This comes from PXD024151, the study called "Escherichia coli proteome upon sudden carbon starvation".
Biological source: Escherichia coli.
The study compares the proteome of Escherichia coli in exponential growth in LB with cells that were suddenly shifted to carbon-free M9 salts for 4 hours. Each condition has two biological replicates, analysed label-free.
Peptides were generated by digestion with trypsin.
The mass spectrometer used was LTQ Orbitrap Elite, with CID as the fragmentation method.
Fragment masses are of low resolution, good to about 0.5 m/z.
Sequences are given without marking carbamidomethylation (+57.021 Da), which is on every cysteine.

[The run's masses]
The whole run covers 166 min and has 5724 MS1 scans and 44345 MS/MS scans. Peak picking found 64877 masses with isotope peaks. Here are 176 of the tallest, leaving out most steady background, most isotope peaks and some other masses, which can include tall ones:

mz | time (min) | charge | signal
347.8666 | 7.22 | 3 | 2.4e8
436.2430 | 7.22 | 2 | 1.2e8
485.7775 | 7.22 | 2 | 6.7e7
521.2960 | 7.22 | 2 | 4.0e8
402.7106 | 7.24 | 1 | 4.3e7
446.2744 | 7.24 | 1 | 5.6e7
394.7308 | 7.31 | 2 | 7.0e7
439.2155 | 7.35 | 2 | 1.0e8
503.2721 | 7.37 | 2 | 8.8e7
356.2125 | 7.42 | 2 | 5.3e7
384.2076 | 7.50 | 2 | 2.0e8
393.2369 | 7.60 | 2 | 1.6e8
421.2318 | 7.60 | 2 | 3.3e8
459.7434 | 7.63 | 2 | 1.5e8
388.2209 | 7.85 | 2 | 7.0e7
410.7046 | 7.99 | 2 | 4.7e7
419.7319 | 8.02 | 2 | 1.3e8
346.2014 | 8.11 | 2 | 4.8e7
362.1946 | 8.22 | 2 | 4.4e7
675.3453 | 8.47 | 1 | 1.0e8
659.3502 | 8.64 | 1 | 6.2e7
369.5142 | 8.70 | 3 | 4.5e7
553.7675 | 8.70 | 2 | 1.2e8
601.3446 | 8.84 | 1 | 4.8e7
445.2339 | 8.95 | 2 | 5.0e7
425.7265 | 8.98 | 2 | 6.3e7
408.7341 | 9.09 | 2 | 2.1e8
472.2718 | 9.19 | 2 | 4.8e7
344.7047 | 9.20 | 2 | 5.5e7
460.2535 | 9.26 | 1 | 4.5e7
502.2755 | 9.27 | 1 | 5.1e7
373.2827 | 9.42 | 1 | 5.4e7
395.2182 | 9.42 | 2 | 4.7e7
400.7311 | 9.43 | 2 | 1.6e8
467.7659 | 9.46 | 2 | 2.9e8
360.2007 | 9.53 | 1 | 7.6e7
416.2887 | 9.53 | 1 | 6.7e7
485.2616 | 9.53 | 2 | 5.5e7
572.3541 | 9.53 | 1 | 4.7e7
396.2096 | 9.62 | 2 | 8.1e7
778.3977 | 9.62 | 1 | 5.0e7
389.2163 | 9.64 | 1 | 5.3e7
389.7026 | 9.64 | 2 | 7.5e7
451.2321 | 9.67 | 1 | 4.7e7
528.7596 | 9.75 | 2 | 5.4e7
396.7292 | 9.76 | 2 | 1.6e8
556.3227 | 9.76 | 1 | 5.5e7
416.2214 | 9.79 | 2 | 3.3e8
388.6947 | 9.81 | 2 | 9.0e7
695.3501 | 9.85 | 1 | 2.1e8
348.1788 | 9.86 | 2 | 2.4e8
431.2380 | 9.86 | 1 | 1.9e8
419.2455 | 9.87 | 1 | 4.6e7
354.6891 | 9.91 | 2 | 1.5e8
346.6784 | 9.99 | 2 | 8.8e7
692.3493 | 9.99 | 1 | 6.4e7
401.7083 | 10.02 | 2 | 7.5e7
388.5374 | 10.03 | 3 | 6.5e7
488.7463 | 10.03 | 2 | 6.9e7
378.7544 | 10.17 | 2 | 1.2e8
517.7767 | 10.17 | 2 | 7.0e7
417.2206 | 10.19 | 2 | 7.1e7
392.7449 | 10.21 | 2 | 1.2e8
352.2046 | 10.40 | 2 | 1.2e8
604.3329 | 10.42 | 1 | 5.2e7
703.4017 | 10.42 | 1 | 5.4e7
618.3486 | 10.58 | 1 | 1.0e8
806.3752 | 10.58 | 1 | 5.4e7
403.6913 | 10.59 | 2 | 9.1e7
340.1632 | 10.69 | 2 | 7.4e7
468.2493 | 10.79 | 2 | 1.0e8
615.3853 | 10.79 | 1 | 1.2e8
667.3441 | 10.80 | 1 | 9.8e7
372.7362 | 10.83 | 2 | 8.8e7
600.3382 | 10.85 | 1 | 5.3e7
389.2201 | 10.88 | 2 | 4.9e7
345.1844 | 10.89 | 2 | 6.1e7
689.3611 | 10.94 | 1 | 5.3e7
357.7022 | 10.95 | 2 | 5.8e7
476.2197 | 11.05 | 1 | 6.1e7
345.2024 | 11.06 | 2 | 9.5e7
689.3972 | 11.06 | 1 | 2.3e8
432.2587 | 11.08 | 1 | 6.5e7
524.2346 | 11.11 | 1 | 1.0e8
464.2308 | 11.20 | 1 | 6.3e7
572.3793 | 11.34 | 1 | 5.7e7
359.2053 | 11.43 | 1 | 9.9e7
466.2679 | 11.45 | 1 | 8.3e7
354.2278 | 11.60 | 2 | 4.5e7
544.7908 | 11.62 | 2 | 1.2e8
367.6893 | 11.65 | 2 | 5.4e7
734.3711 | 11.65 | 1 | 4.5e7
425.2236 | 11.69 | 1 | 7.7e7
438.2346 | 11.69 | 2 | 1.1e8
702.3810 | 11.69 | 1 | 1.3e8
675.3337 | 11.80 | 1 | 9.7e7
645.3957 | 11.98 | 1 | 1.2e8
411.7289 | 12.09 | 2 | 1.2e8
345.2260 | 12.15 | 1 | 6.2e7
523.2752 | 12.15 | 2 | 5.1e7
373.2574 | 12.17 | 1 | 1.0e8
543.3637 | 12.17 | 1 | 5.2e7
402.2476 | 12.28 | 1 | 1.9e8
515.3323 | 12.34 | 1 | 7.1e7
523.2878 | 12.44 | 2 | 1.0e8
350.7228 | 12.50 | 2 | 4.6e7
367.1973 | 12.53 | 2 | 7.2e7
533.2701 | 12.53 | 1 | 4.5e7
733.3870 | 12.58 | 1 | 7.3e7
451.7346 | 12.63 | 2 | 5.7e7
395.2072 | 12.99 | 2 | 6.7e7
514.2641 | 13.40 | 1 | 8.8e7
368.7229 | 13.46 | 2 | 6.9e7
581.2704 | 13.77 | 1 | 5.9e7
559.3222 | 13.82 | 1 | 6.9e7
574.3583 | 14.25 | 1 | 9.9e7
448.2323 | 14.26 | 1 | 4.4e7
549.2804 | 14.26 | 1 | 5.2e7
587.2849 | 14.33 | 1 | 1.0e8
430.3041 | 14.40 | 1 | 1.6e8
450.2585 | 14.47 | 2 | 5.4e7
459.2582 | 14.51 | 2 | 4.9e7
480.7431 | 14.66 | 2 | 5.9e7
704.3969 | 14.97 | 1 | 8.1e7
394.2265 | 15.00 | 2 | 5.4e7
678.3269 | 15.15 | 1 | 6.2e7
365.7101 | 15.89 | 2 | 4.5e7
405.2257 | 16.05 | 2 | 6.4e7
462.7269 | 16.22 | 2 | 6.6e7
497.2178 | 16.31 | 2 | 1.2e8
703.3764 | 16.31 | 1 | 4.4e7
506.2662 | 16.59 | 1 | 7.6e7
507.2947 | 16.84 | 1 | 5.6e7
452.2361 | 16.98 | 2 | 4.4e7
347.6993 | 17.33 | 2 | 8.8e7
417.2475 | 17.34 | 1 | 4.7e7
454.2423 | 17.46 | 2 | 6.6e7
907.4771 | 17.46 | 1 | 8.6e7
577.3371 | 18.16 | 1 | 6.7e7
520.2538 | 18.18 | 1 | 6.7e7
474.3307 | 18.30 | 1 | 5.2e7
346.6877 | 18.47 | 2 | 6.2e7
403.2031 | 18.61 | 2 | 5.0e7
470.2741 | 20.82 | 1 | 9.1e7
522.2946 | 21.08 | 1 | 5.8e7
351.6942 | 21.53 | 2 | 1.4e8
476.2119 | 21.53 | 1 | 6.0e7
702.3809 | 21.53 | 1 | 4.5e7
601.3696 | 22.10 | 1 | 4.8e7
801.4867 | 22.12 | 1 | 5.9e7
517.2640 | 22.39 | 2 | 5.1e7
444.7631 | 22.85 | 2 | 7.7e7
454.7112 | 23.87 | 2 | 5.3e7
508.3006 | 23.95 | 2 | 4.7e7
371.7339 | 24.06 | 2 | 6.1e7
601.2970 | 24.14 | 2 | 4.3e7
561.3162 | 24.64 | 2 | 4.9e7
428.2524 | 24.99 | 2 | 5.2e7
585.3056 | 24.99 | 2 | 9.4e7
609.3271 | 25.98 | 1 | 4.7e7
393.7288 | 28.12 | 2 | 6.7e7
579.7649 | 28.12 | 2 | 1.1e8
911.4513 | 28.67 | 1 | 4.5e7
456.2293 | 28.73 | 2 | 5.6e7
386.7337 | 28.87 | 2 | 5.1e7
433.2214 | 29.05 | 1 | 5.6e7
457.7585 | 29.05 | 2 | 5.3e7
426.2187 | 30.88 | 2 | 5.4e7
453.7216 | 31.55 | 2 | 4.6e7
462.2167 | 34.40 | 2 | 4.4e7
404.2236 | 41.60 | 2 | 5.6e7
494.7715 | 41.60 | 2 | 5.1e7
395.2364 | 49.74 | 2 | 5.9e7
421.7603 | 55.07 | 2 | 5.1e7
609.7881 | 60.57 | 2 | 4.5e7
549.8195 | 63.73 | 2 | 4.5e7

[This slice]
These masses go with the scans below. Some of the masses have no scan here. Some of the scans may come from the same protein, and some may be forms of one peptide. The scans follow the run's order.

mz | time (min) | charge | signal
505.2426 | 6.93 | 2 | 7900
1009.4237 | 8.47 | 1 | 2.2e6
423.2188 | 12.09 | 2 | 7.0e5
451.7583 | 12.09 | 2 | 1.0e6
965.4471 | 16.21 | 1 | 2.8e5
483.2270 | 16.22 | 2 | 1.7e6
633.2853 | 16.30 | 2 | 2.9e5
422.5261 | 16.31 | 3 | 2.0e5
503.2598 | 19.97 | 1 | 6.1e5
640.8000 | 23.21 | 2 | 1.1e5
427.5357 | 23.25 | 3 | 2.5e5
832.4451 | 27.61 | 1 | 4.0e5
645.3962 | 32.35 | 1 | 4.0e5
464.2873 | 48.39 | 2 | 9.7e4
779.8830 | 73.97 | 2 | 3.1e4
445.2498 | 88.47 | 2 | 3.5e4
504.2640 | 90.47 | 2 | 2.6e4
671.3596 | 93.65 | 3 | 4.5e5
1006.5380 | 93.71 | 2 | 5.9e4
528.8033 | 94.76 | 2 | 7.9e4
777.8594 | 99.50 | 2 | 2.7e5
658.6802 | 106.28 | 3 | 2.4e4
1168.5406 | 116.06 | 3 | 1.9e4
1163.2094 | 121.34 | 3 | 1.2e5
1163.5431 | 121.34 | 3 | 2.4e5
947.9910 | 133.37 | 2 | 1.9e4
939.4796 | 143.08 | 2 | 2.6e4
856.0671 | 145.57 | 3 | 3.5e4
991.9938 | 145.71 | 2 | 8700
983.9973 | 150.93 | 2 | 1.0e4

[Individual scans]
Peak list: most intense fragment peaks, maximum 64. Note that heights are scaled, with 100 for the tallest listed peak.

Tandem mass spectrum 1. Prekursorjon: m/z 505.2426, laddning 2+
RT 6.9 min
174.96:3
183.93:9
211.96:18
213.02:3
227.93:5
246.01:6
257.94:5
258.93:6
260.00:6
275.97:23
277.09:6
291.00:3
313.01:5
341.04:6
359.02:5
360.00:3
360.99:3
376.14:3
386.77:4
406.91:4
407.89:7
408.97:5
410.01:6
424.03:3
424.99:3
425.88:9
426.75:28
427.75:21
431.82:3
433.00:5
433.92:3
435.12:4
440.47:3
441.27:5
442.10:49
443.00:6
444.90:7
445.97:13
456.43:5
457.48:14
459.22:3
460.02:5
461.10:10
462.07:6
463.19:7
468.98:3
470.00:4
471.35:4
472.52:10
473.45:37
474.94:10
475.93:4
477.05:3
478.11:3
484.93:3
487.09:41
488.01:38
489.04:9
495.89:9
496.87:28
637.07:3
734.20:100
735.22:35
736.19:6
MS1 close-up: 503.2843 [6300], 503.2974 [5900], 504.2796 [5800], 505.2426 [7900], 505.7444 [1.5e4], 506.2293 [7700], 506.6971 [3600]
Labelled peaks: y1 +R at 174.96 | y3 +NS at 376.14 | y4 +S at 463.19 | y7 +PSS at 734.20 | b2 +M(+15.99)K at 275.97 | b4 +PS at 460.02 | b2-H2O at 257.94 | b2-NH3 at 258.93 | b4-H2O at 442.10 | prec-H2O++ at 495.89 | y7 M+1 at 735.22
Plausible peptides: {"M(+15.99)KPSSSNSR": "99%"}
From: Der GTPase-activating protein YihI (yihI, P0A8H6)

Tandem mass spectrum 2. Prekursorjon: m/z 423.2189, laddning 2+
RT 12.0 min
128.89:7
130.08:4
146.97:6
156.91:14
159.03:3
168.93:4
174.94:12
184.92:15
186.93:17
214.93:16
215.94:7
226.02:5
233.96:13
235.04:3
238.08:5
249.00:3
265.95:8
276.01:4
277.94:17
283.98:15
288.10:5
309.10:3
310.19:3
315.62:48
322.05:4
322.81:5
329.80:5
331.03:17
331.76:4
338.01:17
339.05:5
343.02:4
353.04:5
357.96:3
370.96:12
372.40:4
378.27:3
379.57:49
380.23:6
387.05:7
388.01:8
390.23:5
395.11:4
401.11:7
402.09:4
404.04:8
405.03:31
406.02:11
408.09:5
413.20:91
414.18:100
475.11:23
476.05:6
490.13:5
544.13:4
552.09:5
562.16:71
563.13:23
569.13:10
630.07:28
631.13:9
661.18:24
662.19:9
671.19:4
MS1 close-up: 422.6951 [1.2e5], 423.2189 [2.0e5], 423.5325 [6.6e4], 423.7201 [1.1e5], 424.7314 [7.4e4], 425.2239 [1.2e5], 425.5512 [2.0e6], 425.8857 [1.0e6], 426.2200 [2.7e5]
Labelled peaks: y1 +R at 174.94 | y2 +Y at 338.01 | y3 +H at 475.11 | y4 +S at 562.16 | y5 +V at 661.18 | y5++ at 331.03 | y6++ +P at 379.57 | b2 +SP at 184.92 | b3 +V at 283.98 | b4 +S at 370.96 | b6 +HY at 671.19 | y4-H2O at 544.13 | b3-H2O at 265.95 | b4-H2O at 353.04 | b5-H2O at 490.13 | a4 at 343.02 | a2 or y1-H2O at 156.91 | prec-H2O++ at 414.18 | y3 M+1 at 476.05 | y4 M+1 at 563.13 | y5 M+1 at 662.19
Plausible peptides: {"SPVSHYR": "99%"}
From: tRNA/tmRNA (uracil-C(5))-methyltransferase (trmA, P23003)

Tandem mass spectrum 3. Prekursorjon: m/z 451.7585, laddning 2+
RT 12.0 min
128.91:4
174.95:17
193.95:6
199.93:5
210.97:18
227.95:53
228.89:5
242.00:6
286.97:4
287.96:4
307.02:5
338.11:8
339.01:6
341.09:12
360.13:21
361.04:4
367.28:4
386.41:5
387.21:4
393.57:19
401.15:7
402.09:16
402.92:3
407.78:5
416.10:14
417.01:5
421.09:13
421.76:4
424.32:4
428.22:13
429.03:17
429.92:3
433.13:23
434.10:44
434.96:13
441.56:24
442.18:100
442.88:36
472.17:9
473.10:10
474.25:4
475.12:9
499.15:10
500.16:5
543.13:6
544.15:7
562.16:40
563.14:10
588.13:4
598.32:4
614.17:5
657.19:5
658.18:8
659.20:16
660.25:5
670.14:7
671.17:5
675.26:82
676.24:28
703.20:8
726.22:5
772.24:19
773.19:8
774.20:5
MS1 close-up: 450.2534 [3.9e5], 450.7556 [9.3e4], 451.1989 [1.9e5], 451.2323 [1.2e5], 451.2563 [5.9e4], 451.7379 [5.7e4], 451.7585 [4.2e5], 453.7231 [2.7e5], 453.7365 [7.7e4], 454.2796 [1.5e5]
Labelled peaks: y3 +GRK at 360.13 | y4 +D at 475.12 | y5 +S at 562.16 | y6 +L at 675.26 | y6++ at 338.11 | y7++ +Q at 402.09 | b2 +VQ at 227.95 | b3 +L at 341.09 | b4 +S at 428.22 | b5 +D at 543.13 | y5-H2O at 544.15 | y6-H2O at 657.19 | b2-NH3 at 210.97 | prec-H2O++ at 442.88 | y3 M+1 at 361.04 | y5 M+1 at 563.14 | y6 M+1 at 676.24
Plausible peptides: {"VQLSDGRK": "99%"}
From: Periplasmic serine endoprotease DegP (degP, P0C0V1)

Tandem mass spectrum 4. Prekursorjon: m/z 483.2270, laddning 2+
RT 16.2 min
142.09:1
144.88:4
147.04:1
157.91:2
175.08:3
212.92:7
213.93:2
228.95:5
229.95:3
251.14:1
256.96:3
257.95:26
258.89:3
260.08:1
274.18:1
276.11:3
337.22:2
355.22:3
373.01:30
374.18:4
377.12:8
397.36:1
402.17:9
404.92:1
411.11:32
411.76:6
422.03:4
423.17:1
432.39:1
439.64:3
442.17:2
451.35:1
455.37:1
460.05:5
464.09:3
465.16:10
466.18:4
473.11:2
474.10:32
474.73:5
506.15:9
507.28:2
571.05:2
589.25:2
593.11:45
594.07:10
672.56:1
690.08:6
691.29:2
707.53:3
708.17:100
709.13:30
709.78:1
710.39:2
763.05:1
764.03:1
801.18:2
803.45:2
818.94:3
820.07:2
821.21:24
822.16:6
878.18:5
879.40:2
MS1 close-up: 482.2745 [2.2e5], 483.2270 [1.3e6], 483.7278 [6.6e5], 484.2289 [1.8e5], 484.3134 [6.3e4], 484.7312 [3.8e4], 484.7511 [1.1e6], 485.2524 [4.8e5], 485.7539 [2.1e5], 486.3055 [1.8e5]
Labelled peaks: y2 +EK at 276.11 | y3 +T at 377.12 | y4 +E at 506.15 | y5 +S at 593.11 | y6 +D at 708.17 | y7 +L at 821.21 | y7++ at 411.11 | y8 +G at 878.18 | y8++ at 439.64 | b2 +SG at 144.88 | b3 +L at 257.95 | b4 +D at 373.01 | b5 +S at 460.05 | y7-H2O++ at 402.17 | b5-H2O at 442.17 | b8-H2O at 801.18 | prec-H2O++ at 474.10 | b4 M+1 at 374.18 | y4 M+1 at 507.28 | y5 M+1 at 594.07 | y6 M+1 at 709.13 | y7 M+1 at 822.16
Plausible peptides: {"SGLDSETEK": "99%"}
From: tRNA/tmRNA (uracil-C(5))-methyltransferase (trmA, P23003)

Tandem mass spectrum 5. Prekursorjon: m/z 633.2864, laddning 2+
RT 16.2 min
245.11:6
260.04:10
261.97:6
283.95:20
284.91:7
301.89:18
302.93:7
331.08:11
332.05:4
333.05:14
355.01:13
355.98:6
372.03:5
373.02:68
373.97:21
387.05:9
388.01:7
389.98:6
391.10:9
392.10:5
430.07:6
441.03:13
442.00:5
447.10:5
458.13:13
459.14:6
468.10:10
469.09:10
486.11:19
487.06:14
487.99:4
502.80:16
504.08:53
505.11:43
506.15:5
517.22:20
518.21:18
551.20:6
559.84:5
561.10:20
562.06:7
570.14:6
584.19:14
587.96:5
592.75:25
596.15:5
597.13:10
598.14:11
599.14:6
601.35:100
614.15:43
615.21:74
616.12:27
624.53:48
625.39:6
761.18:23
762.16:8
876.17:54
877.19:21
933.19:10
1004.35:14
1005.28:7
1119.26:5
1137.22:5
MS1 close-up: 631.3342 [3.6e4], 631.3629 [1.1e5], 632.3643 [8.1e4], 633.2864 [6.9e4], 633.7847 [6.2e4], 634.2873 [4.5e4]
Labelled peaks: y2 +WK at 333.05 | y3 +N at 447.10 | y4 +G at 504.08 | y5 +G at 561.10 | y7 +EA at 761.18 | y8 +D at 876.17 | y9 +K at 1004.35 | y9++ at 502.80 | b2 +M(+15.99)N at 261.97 | b3 +K at 389.98 | b7 at 762.16 | b9 +GN at 933.19 | b10 +W at 1119.26 | y3-NH3 at 430.07 | y4-H2O at 486.11 | b3-H2O at 372.03 | b3-NH3 at 373.02 | prec-H2O++ at 624.53 | b3-NH3 M+1 at 373.97 | y5 M+1 at 562.06 | y8 M+1 at 877.19 | y9 M+1 at 1005.28
Plausible peptides: {"M(+15.99)NKDEAGGNWK": "99%"}
From: UPF0337 protein YjbJ (yjbJ, P68207)

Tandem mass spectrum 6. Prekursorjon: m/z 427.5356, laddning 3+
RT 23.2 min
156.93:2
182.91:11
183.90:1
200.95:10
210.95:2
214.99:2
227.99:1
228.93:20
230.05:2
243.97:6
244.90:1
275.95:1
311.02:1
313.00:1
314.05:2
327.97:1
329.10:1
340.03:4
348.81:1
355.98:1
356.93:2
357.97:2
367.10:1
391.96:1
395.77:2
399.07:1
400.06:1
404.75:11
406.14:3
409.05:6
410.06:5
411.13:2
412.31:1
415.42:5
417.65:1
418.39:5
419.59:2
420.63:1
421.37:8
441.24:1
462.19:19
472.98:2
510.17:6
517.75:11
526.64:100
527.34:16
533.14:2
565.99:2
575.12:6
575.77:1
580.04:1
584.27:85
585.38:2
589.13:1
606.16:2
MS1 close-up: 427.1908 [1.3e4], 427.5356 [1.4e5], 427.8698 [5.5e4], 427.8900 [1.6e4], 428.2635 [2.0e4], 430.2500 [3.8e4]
Labelled peaks: y6++ at 404.75 | y7++ +D at 462.19 | y8++ +E at 526.64 | y9++ +D at 584.27 | b2 +LD at 228.93 | b3 +E at 357.97 | b4 +D at 472.98 | y1-H2O at 156.93 | y2-NH3 at 214.99 | y4-H2O at 533.14 | y8-H2O++ at 517.75 | a2 at 200.95
Plausible peptides: {"LDEDEQYRGR": "99%"}
From: Outer membrane protein assembly factor BamC (bamC, P0A903)

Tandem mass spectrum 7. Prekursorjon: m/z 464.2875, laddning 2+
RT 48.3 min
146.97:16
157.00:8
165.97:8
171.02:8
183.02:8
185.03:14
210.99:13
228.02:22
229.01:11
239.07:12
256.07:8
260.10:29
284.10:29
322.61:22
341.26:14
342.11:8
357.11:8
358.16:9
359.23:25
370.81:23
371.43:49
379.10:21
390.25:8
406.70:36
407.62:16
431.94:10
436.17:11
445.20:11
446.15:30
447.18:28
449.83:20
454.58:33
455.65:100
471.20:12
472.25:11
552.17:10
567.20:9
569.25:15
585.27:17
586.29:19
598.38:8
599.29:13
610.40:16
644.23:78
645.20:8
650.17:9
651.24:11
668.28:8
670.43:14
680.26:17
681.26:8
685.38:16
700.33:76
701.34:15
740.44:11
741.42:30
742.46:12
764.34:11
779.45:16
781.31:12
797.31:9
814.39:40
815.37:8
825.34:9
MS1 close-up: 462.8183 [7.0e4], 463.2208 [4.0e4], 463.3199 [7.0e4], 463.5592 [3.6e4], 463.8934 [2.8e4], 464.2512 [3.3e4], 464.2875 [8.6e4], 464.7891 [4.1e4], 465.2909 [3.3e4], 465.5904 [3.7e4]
Labelled peaks: y1 +K at 146.97 | y2 +L at 260.10 | y3 +V at 359.23 | y4 +I at 472.25 | y5 +N at 586.29 | y6 +N at 700.33 | y7 +N at 814.39 | b2 +IN at 228.02 | b5 +NNI at 569.25 | b6 +V at 668.28 | b7 +L at 781.31 | y7-NH3 at 797.31 | b2-NH3 at 210.99 | b5-NH3 at 552.17 | b6-NH3 at 651.24 | b7-NH3 at 764.34 | prec-H2O++ at 455.65 | y6 M+1 at 701.34 | y7 M+1 at 815.37
Plausible peptides: {"INNNIVLK": "99%"}
From: Uncharacterized protein YehS (yehS, P33355)

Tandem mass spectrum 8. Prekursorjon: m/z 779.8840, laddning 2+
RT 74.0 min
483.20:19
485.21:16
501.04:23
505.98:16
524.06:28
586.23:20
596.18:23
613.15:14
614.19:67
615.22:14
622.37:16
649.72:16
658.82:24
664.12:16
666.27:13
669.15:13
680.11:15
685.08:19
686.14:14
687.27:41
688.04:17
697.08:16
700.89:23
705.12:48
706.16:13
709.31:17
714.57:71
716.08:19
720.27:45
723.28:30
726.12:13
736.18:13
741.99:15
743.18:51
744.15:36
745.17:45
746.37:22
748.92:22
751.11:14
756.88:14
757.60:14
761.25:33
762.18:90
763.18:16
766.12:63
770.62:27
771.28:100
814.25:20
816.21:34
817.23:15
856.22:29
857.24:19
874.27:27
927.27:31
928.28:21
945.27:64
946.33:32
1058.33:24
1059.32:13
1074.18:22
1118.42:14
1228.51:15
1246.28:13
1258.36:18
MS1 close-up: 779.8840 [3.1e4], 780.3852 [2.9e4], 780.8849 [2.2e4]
Labelled peaks: y6 at 614.19 | b6 at 485.21 | b7 +T at 586.23 | b11 at 945.27 | prec-H2O++ at 771.28 | y6 M+1 at 615.22 | b11 M+1 at 946.33
Plausible peptides: {"AAGGNNTSGSKGQNAPK": "95%"}
From: a variant or close relative of Der GTPase-activating protein YihI (yihI, P0A8H6)

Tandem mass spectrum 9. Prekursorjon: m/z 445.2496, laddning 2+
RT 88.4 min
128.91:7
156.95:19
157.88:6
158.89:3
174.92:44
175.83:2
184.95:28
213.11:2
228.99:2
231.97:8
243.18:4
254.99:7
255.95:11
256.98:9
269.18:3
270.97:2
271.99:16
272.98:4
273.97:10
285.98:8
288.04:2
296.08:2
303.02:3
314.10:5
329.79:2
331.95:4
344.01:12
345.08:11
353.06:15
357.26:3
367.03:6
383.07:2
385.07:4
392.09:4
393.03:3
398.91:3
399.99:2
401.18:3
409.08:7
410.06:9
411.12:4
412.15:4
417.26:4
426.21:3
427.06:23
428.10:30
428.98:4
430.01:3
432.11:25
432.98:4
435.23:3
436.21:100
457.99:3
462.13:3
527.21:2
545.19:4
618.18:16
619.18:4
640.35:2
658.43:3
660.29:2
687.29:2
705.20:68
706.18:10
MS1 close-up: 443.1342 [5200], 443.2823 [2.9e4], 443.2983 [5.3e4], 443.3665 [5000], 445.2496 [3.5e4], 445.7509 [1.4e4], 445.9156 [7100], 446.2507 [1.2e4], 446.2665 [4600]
Labelled peaks: y1 +R at 174.92 | y2 +G at 231.97 | y3 +L at 345.08 | y4 +S at 432.11 | y5 +W at 618.18 | y6 +S at 705.20 | y6++ at 353.06 | y7++ +L at 410.06 | b2 +AL at 184.95 | b3 +S at 271.99 | b4 +W at 457.99 | b5 +S at 545.19 | y6-H2O++ at 344.01 | a2 or y1-H2O at 156.95 | prec-H2O++ at 436.21 | y4 M+1 at 432.98 | y5 M+1 at 619.18 | y6 M+1 at 706.18
Plausible peptides: {"ALSWSLGR": "99%"}
From: Ribonuclease HII (rnhB, Q8X8X6)

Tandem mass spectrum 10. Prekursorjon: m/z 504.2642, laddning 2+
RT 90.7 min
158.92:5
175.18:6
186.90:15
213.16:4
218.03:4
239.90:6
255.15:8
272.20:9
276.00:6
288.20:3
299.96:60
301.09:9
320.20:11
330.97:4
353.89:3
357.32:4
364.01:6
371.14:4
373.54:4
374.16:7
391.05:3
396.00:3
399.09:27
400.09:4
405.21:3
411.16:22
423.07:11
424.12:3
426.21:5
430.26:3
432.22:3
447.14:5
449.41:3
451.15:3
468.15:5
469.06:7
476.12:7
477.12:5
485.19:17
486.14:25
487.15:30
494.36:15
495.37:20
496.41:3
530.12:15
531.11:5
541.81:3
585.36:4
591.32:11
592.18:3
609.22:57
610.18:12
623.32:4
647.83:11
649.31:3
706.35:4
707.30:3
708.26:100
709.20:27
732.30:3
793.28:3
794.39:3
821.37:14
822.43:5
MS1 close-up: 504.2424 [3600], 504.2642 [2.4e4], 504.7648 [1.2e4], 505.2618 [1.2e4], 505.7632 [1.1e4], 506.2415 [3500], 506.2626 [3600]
Labelled peaks: y2 +TR at 276.00 | y3 +F at 423.07 | y5 +DA at 609.22 | y6 +V at 708.26 | y7 +I at 821.37 | y7++ at 411.16 | b2 +DA at 186.90 | b3 +I at 299.96 | b4 +V at 399.09 | b7 +DAF at 732.30 | y3-H2O at 405.21 | y4-H2O at 476.12 | a2 at 158.92 | a3 at 272.20 | a4 at 371.14 | a5 at 486.14 | prec-H2O++ at 495.37 | b4 M+1 at 400.09 | y3 M+1 at 424.12 | y5 M+1 at 610.18 | y6 M+1 at 709.20 | y7 M+1 at 822.43
Plausible peptides: {"DAIVDAFTR": "99%"}
From: Ribosomal RNA large subunit methyltransferase K/L (rlmL, Q8XDB2)

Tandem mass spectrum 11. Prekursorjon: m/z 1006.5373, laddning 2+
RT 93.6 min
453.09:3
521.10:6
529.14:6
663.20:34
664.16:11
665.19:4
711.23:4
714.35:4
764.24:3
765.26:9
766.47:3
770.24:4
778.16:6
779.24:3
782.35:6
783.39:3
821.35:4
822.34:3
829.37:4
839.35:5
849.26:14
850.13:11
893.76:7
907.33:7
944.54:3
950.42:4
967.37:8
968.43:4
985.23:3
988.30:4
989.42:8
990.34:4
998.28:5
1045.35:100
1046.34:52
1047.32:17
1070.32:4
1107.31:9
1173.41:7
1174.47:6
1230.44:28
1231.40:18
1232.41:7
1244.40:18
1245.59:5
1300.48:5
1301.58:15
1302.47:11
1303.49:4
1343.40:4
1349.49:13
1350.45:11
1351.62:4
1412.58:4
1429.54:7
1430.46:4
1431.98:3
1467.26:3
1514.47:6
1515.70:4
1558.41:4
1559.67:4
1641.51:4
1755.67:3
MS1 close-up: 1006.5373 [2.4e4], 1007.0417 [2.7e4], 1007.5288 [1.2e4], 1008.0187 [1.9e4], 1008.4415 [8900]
Labelled peaks: y4 at 521.10 | y6 +AA at 663.20 | y7 +D at 778.16 | y8 +A at 849.26 | y10 +PV at 1045.35 | y11 +K at 1173.41 | y12 +G at 1230.44 | y13 +A at 1301.58 | y14 +Q at 1429.54 | b6 at 711.23 | b7 +A at 782.35 | b8 +G at 839.35 | b9 +K at 967.37 | b13 at 1349.49 | y14-NH3 at 1412.58 | b7-H2O at 764.24 | b7-NH3 at 765.26 | b8-H2O at 821.35 | b9-NH3 at 950.42 | y6 M+1 at 664.16 | y7 M+1 at 779.24 | b7 M+1 at 783.39 | b9 M+1 at 968.43 | y10 M+1 at 1046.34 | y11 M+1 at 1174.47 | y12 M+1 at 1231.40 | y13 M+1 at 1302.47 | b13 M+1 at 1350.45 | y14 M+1 at 1430.46
Plausible peptides: {"LLNLEQAGKPVADAASMQR": "99%"}
From: Outer membrane protein assembly factor BamC (bamC, P0A903)

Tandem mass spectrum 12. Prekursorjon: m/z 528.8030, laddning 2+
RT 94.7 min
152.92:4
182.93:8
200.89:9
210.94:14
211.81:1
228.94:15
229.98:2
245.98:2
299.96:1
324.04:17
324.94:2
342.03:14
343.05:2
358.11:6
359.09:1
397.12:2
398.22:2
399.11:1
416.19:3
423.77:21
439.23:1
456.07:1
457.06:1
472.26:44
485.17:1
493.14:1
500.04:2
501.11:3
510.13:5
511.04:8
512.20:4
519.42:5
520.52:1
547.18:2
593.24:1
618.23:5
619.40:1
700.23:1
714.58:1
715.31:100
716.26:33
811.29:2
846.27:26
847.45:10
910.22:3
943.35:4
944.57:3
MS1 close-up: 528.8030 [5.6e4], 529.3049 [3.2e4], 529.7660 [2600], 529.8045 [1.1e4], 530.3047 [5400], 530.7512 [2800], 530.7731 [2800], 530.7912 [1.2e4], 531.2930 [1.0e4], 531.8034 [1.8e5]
Labelled peaks: y2 +VK at 245.98 | y4 +AV at 416.19 | y6 +AM at 618.23 | y7 +P at 715.31 | y7++ at 358.11 | y8 +M at 846.27 | y8++ at 423.77 | y9 +P at 943.35 | y9++ at 472.26 | b2 +LP at 210.94 | b3 +M at 342.03 | b5 +PA at 510.13 | b8 +MAV at 811.29 | b9 +V at 910.22 | y2-NH3 at 228.94 | b3-H2O at 324.04 | a2 at 182.93 | y6 M+1 at 619.40 | y7 M+1 at 716.26 | y8 M+1 at 847.45
Plausible peptides: {"LPMPAMAVVK": "99%"}
From: Ribonuclease HII (rnhB, Q8X8X6)

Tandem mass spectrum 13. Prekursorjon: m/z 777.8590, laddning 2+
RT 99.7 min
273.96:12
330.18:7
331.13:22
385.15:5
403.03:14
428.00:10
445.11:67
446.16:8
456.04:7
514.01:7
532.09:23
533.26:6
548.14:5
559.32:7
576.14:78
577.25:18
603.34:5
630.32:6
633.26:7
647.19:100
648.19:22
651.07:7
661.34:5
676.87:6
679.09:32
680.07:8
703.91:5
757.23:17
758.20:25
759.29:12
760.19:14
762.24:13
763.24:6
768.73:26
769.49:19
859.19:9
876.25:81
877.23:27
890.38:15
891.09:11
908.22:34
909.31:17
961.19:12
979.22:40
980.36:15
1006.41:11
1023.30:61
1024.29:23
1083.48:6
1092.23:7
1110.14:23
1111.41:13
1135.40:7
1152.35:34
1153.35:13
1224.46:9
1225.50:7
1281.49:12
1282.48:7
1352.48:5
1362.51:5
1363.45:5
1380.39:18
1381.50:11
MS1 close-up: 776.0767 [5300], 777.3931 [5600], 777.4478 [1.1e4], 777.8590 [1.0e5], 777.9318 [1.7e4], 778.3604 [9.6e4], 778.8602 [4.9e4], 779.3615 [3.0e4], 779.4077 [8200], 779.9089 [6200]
Labelled peaks: y3 +GVR at 331.13 | y4 +N at 445.11 | y5 +M at 576.14 | y6 +A at 647.19 | y8 +TQ at 876.25 | y9 +F at 1023.30 | y10 +E at 1152.35 | y11 +E at 1281.49 | y12 +A at 1352.48 | y12++ at 676.87 | b4 at 403.03 | b5 +E at 532.09 | b6 +F at 679.09 | b8 +TQ at 908.22 | b9 +A at 979.22 | b10 +M at 1110.14 | b11 +N at 1224.46 | b13 +GV at 1380.39 | y4-NH3 at 428.00 | y7-H2O at 757.23 | y7-NH3 at 758.20 | y8-NH3 at 859.19 | y10-NH3 at 1135.40 | b5-H2O at 514.01 | b8-NH3 at 891.09 | b9-H2O at 961.19 | b10-H2O at 1092.23 | b13-H2O at 1362.51 | b13-NH3 at 1363.45 | a6 at 651.07 | b3 or y2 at 273.96 | prec-H2O++ at 768.73 | y4 M+1 at 446.16 | b5 M+1 at 533.26 | y5 M+1 at 577.25 | y6 M+1 at 648.19 | b6 M+1 at 680.07 | y7-NH3 M+1 at 759.29 | y8 M+1 at 877.23 | b8 M+1 at 909.31 | b9 M+1 at 980.36 | y9 M+1 at 1024.29 | y10 M+1 at 1153.35 | b11 M+1 at 1225.50 | y11 M+1 at 1282.48 | b13 M+1 at 1381.50
Plausible peptides: {"MAAEEFTQAMNGVR": "99%"}
From: tRNA/tmRNA (uracil-C(5))-methyltransferase (trmA, P23003)

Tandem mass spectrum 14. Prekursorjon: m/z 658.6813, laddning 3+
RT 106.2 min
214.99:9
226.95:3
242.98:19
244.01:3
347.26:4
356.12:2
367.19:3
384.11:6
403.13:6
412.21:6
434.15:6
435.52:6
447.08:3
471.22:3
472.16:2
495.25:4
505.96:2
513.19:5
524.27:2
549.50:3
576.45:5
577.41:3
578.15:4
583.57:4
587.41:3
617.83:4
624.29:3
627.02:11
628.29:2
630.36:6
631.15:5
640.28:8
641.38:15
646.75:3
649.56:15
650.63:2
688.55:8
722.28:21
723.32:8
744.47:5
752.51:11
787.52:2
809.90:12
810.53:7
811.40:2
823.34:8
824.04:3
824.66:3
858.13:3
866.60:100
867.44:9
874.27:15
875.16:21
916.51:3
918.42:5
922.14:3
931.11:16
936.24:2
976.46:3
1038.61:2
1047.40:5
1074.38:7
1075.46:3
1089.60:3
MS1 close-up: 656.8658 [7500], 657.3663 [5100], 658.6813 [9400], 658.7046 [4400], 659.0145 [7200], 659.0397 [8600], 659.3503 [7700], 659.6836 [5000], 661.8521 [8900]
Labelled peaks: y10++ at 549.50 | y12++ +DY at 688.55 | y14++ +DQ at 809.90 | y15++ +L at 866.60 | y16++ +E at 931.11 | b2 +IE at 242.98 | b3 +L at 356.12 | a2 at 214.99 | y13++ or b12++ at 752.51
Plausible peptides: {"IELDQDYIDERLPVAGK": "99%"}
From: tRNA/tmRNA (uracil-C(5))-methyltransferase (trmA, P23003)

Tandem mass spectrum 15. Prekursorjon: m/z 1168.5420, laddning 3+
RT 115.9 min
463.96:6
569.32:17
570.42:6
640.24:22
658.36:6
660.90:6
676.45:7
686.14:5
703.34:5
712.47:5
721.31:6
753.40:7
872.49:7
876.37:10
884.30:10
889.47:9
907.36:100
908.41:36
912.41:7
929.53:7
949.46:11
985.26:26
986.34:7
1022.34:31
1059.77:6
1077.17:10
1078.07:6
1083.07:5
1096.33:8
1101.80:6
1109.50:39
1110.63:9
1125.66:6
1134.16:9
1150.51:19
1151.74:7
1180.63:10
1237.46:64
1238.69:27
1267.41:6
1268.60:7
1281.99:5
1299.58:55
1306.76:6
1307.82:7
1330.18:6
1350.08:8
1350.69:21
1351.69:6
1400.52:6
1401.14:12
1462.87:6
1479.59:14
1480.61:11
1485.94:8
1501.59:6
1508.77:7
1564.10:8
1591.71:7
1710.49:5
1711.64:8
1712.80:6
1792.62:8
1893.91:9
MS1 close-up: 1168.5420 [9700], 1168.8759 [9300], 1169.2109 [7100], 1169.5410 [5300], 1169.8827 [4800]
Labelled peaks: y5 at 569.32 | y6 +A at 640.24 | y7 +L at 753.40 | y9 +PG at 907.36 | y10 +D at 1022.34 | y11 +S at 1109.50 | y12 +A at 1180.63 | y13 +G at 1237.46 | y14 +L at 1350.69 | y15 +E at 1479.59 | y24++ at 1268.60 | y25++ +Y at 1350.08 | y26++ +T at 1401.14 | y28++ +AV at 1485.94 | b10 at 1096.33 | b12 +PL at 1306.76 | b14 +SD at 1508.77 | b20++ at 1134.16 | b24++ at 1299.58 | y9-H2O at 889.47 | y5 M+1 at 570.42 | y9 M+1 at 908.41 | y11 M+1 at 1110.63 | y14 M+1 at 1351.69 | y15 M+1 at 1480.61
Plausible peptides: {"SQGNM(+15.99)AVTYKPLSDSDWQELGASDPGLASGDYK": "99%"}
From: Outer membrane protein assembly factor BamC (bamC, P0A903)

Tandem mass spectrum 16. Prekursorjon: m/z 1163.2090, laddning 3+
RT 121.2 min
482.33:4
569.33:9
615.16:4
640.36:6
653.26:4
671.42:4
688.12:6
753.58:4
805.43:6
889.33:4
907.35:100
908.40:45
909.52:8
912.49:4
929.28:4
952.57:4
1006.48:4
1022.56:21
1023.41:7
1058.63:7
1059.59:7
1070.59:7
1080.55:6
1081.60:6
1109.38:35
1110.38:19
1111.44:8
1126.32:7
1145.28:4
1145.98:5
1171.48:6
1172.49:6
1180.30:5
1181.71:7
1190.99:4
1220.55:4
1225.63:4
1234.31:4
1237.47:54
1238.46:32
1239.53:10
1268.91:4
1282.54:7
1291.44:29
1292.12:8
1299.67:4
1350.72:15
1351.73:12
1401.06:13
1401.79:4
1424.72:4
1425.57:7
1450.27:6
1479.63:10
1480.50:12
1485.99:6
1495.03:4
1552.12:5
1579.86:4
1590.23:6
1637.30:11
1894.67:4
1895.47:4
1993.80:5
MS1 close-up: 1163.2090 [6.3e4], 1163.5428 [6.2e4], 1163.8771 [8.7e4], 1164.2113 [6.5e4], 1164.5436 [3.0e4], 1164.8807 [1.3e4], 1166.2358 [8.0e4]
Relative to scan 15, this peptide measures about 16.00 Da lighter. Shared peaks include scan 15's y10, y11, y12, y13, y14, y15, y26++ and y28++. Moved by the same mass, divided by the ion's charge: that scan's b10 to 1080.55, b24++ to 1291.44.
Labelled peaks: y4 at 482.33 | y5 +S at 569.33 | y6 +A at 640.36 | y9 +PGL at 907.35 | y10 +D at 1022.56 | y11 +S at 1109.38 | y12 +A at 1180.30 | y13 +G at 1237.47 | y14 +L at 1350.72 | y15 +E at 1479.63 | y26++ at 1401.06 | y27++ +V at 1450.27 | y28++ +A at 1485.99 | b7 at 688.12 | b10 +TYK at 1080.55 | b15 at 1579.86 | b24++ at 1291.44 | b27++ +PGL at 1424.72 | y9-H2O at 889.33 | y13-NH3 at 1220.55 | y9 M+1 at 908.40 | y10 M+1 at 1023.41 | y11 M+1 at 1110.38 | y13 M+1 at 1238.46 | y14 M+1 at 1351.73
Plausible peptides: {"SQGNMAVTYKPLSDSDWQELGASDPGLASGDYK": "99%"}
From: Outer membrane protein assembly factor BamC (bamC, P0A903)

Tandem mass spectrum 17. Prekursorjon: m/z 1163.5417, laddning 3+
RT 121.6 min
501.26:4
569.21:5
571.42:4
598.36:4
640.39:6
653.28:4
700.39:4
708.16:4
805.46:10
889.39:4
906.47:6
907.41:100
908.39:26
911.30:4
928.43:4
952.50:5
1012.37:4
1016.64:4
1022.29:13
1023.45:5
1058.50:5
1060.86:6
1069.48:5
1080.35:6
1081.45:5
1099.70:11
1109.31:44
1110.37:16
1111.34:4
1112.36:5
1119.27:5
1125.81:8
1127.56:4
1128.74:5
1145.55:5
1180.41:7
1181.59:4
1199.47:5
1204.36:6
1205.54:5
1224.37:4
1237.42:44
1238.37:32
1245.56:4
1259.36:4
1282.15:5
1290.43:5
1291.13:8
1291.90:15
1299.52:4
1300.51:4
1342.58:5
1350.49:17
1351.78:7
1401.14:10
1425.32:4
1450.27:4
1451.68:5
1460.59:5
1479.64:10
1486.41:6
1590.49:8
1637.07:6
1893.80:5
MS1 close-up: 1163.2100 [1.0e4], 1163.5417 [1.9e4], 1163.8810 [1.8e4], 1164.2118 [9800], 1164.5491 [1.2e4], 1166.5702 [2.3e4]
Labelled peaks: y5 at 569.21 | y9 at 907.41 | y10 +D at 1022.29 | y11 +S at 1109.31 | y12 +A at 1180.41 | y13 +G at 1237.42 | y14 +L at 1350.49 | y15 +E at 1479.64 | y21++ at 1099.70 | y23++ +PL at 1204.36 | y26++ +TYK at 1401.14 | y27++ +V at 1450.27 | b10 at 1080.35 | b12 +PL at 1290.43 | b19++ at 1069.48 | b20++ +L at 1125.81 | b24++ at 1291.13 | y9-H2O at 889.39 | y16-NH3 at 1590.49 | y9 M+1 at 908.39 | y10 M+1 at 1023.45 | b10 M+1 at 1081.45 | y11 M+1 at 1110.37 | y12 M+1 at 1181.59 | y13 M+1 at 1238.37
Plausible peptides: {"SQGNMAVTYKPLSDSDWQELGASDPGLASGDYK with an M+1 precursor": "80%"}
From: Outer membrane protein assembly factor BamC (bamC, P0A903), if the peptide is right

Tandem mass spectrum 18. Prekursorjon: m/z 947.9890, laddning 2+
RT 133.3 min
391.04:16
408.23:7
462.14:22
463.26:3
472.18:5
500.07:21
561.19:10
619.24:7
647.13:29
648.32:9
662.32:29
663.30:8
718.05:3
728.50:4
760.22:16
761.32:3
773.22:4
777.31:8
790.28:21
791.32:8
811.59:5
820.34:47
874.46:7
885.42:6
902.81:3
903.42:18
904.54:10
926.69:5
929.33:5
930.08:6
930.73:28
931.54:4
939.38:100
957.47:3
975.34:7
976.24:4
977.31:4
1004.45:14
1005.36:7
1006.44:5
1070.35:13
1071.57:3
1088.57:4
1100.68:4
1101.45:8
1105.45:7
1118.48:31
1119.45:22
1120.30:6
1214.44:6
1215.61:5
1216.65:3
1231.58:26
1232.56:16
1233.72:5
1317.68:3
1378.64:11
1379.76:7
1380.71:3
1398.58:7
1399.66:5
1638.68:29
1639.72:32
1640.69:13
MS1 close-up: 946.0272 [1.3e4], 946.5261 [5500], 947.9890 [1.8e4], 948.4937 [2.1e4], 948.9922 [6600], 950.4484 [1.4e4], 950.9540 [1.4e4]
Labelled peaks: y3 +SER at 391.04 | y4 +A at 462.14 | y5 +V at 561.19 | y6 +T at 662.32 | y7 +Q at 790.28 | y8 +L at 903.42 | y9 +T at 1004.45 | y10 +N at 1118.48 | y11 +L at 1231.58 | y12 +F at 1378.64 | y14 +PY at 1638.68 | y14++ at 820.34 | b6 at 777.31 | b9 +NTL at 1105.45 | y7-NH3 at 773.22 | y8-H2O at 885.42 | y10-NH3 at 1101.45 | b4-NH3 at 500.07 | b5-NH3 at 647.13 | b6-NH3 at 760.22 | b7-NH3 at 874.46 | b8-NH3 at 975.34 | b9-NH3 at 1088.57 | b11-NH3 at 1317.68 | prec-H2O++ at 939.38 | y4 M+1 at 463.26 | b5-NH3 M+1 at 648.32 | y6 M+1 at 663.30 | b6-NH3 M+1 at 761.32 | y7 M+1 at 791.32 | y8 M+1 at 904.54 | b8-NH3 M+1 at 976.24 | y9 M+1 at 1005.36 | y10 M+1 at 1119.45 | y11 M+1 at 1232.56 | y12 M+1 at 1379.76 | y14 M+1 at 1639.72
Plausible peptides: {"QQPYFLNTLQTVASER": "99%"}
From: Uracil-DNA glycosylase (ung, Q8X444)

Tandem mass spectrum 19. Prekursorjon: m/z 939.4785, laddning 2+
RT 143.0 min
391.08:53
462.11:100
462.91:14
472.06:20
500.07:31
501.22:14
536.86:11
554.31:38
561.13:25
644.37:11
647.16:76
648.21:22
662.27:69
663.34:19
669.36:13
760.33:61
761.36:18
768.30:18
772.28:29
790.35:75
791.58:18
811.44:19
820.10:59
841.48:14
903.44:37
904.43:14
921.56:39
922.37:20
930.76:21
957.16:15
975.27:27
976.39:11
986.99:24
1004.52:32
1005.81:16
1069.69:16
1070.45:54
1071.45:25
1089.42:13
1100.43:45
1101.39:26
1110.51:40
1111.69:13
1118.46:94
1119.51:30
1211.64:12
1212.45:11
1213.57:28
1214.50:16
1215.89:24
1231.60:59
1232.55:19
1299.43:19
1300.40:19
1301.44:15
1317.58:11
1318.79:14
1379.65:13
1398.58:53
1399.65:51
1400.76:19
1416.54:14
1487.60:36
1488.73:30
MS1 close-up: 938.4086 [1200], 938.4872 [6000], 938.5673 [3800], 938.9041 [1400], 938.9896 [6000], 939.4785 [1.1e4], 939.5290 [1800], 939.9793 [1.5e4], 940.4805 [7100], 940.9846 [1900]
Against scan 18, this peptide measures about 17.02 Da lighter. Recurring here: scan 18's y5, y6, y7, y8, y9, y10, y11 and y14++. Shifted by that mass: that scan's b6 to 760.33.
Labelled peaks: y3 +SER at 391.08 | y4 +A at 462.11 | y5 +V at 561.13 | y6 +T at 662.27 | y7 +Q at 790.35 | y8 +L at 903.44 | y9 +T at 1004.52 | y10 +N at 1118.46 | y11 +L at 1231.60 | y14++ +PYF at 820.10 | b4 at 500.07 | b5 +F at 647.16 | b6 +L at 760.33 | b8 +NT at 975.27 | b11 +LQT at 1317.58 | b12 +V at 1416.54 | b13 +A at 1487.60 | y7-H2O at 772.28 | y11-H2O at 1213.57 | b9-H2O at 1070.45 | b12-H2O at 1398.58 | a4 at 472.06 | b5 M+1 at 648.21 | y6 M+1 at 663.34 | b6 M+1 at 761.36 | y8 M+1 at 904.43 | b8 M+1 at 976.39 | y10 M+1 at 1119.51 | y11 M+1 at 1232.55 | b12-H2O M+1 at 1399.65 | b13 M+1 at 1488.73
Plausible peptides: {"(-17.03)-QQPYFLNTLQTVASER": "99%"}
From: Uracil-DNA glycosylase (ung, Q8X444)

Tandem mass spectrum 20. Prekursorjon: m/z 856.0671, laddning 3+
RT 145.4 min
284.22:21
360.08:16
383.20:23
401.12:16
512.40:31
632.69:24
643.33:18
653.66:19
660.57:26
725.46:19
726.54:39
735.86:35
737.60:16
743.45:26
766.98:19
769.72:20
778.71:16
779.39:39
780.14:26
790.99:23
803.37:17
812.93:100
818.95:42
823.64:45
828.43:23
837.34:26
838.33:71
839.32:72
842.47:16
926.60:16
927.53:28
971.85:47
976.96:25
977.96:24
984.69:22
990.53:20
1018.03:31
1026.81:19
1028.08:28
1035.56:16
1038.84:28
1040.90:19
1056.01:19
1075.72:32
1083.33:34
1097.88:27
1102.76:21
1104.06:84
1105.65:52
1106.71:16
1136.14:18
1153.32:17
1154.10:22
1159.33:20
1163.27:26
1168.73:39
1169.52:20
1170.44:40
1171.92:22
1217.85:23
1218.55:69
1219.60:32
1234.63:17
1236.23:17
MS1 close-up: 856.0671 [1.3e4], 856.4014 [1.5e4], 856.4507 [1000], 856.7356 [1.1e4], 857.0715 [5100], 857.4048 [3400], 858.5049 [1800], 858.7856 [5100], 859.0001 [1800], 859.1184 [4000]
Labelled peaks: y3 +ANR at 360.08 | y7 at 838.33 | y13++ at 726.54 | y17++ at 926.60 | y19++ +AE at 1026.81 | y20++ +V at 1075.72 | b7++ at 401.12
Plausible peptides: {"NYHVAESTPDSKPAMVAEDYANR with an M+1 precursor": "50%"}
From: Ribosomal RNA large subunit methyltransferase K/L (rlmL, Q8XDB2), if the peptide is right

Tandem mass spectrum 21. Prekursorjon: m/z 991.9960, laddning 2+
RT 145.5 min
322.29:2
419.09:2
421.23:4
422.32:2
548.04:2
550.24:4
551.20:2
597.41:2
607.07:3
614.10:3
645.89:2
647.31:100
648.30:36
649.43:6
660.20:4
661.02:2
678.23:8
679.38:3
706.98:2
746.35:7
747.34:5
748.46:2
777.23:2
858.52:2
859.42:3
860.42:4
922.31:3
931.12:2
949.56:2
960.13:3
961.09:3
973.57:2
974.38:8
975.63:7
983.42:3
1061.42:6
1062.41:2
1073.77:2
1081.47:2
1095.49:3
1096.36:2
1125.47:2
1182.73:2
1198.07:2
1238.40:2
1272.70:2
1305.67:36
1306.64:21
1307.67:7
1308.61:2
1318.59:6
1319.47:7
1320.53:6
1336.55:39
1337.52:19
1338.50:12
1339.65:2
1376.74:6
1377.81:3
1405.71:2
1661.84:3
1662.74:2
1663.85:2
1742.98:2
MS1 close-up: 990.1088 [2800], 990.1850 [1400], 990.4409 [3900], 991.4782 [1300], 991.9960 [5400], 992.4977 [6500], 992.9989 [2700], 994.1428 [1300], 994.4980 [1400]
Labelled peaks: y2 +FR at 322.29 | y3 +V at 421.23 | y4 +E at 550.24 | y5 +P at 647.31 | y6 +V at 746.35 | y7 +L at 859.42 | y8 +D at 974.38 | y9 +S at 1061.42 | y11 +PF at 1305.67 | y12 +A at 1376.74 | b5 at 607.07 | b6 +A at 678.23 | b8 +PF at 922.31 | b12 at 1336.55 | b15 +PEV at 1661.84 | b6-H2O at 660.20 | b12-H2O at 1318.59 | b12-NH3 at 1319.47 | a13 at 1405.71 | y4 M+1 at 551.20 | y5 M+1 at 648.30 | b6-H2O M+1 at 661.02 | b6 M+1 at 679.38 | y9 M+1 at 1062.41 | y11 M+1 at 1306.64 | b12-NH3 M+1 at 1320.53 | b12 M+1 at 1337.52 | y12 M+1 at 1377.81 | b15 M+1 at 1662.74
Plausible peptides: {"LQSMM(+15.99)APFSDLVPEVFR": "60%", "LQSM(+15.99)MAPFSDLVPEVFR": "35%"}
The doubt is over which residue is modified.
From: tRNA/tmRNA (uracil-C(5))-methyltransferase (trmA, P23003)

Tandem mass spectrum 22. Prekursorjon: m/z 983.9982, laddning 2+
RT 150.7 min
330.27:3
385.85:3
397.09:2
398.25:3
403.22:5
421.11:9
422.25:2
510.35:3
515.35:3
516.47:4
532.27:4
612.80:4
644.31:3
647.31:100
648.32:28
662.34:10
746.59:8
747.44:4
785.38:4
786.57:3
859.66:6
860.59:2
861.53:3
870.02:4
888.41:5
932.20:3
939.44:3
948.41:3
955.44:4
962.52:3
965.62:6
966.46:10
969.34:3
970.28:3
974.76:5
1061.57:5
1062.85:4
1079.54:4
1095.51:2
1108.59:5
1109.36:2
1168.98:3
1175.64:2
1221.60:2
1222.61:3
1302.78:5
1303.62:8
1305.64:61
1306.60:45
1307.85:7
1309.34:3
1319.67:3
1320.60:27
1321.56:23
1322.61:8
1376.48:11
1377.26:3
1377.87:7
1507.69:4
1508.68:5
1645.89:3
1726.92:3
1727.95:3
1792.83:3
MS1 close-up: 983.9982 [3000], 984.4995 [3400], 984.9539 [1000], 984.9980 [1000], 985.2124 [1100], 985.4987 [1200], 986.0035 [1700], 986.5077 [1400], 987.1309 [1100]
Labelled peaks: y3 +VFR at 421.11 | y5 +PE at 647.31 | y6 +V at 746.59 | y7 +L at 859.66 | y9 +SD at 1061.57 | y11 +PF at 1305.64 | y12 +A at 1376.48 | y13 +M at 1507.69 | b6 at 662.34 | b10 at 1108.59 | b11 +L at 1221.60 | b12 +V at 1320.60 | b15 +PEV at 1645.89 | b16 +F at 1792.83 | y3-H2O at 403.22 | y4-H2O at 532.27 | b6-H2O at 644.31 | b8-H2O at 888.41 | b12-NH3 at 1303.62 | y3 M+1 at 422.25 | y5 M+1 at 648.32 | y6 M+1 at 747.44 | y7 M+1 at 860.59 | y11 M+1 at 1306.60 | b12 M+1 at 1321.56
Plausible peptides: {"LQSMMAPFSDLVPEVFR": "99%"}
From: tRNA/tmRNA (uracil-C(5))-methyltransferase (trmA, P23003)

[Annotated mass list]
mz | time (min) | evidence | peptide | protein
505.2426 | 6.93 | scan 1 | M(+15.99)KPSSSNSR | yihI
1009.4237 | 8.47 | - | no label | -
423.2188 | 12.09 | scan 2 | SPVSHYR | trmA
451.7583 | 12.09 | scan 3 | VQLSDGRK | degP
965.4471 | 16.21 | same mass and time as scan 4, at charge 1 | SGLDSETEK | trmA
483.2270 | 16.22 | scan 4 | SGLDSETEK | trmA
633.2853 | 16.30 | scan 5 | M(+15.99)NKDEAGGNWK | yjbJ
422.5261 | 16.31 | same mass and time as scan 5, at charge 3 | M(+15.99)NKDEAGGNWK | yjbJ
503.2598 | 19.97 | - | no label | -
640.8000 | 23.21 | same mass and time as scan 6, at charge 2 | LDEDEQYRGR | bamC
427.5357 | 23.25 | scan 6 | LDEDEQYRGR | bamC
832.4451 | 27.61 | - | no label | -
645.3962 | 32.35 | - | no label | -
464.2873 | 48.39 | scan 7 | INNNIVLK | yehS
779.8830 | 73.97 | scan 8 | AAGGNNTSGSKGQNAPK | a variant or close relative of yihI
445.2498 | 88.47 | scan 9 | ALSWSLGR | rnhB
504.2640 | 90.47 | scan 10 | DAIVDAFTR | rlmL
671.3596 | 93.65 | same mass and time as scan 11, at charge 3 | LLNLEQAGKPVADAASMQR | bamC
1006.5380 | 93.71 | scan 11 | LLNLEQAGKPVADAASMQR | bamC
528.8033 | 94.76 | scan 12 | LPMPAMAVVK | rnhB
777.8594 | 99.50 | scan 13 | MAAEEFTQAMNGVR | trmA
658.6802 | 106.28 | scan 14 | IELDQDYIDERLPVAGK | trmA
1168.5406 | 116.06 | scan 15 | SQGNM(+15.99)AVTYKPLSDSDWQELGASDPGLASGDYK | bamC
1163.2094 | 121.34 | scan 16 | SQGNMAVTYKPLSDSDWQELGASDPGLASGDYK | bamC
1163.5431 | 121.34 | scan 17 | SQGNMAVTYKPLSDSDWQELGASDPGLASGDYK with an M+1 precursor (uncertain) | bamC, if the peptide is right
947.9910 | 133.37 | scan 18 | QQPYFLNTLQTVASER | ung
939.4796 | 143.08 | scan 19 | (-17.03)-QQPYFLNTLQTVASER | ung
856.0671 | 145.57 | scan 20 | NYHVAESTPDSKPAMVAEDYANR with an M+1 precursor (uncertain) | rlmL, if the peptide is right
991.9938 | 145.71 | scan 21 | LQSMM(+15.99)APFSDLVPEVFR (site uncertain) | trmA
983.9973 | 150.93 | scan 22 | LQSMMAPFSDLVPEVFR | trmA

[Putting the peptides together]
- Scans 1 and 8: 2 peptides of Der GTPase-activating protein YihI (yihI, P0A8H6) or of its close relatives.
- Scans 2, 4, 13, 14, 21 and 22: 5 peptides of tRNA/tmRNA (uracil-C(5))-methyltransferase (trmA, P23003). These scans cover residues 22-45, 161-177, 265-278 and 303-311 of its 366 residues.
- Scans 6, 11, 15 and 16: 3 peptides of Outer membrane protein assembly factor BamC (bamC, P0A903). These scans cover residues 151-160, 178-196 and 272-304 of its 344 residues. Scan 17 may belong here too.
- Scans 9 and 12: 2 peptides of Ribonuclease HII (rnhB, Q8X8X6). These scans cover residues 65-72 and 115-124 of its 198 residues.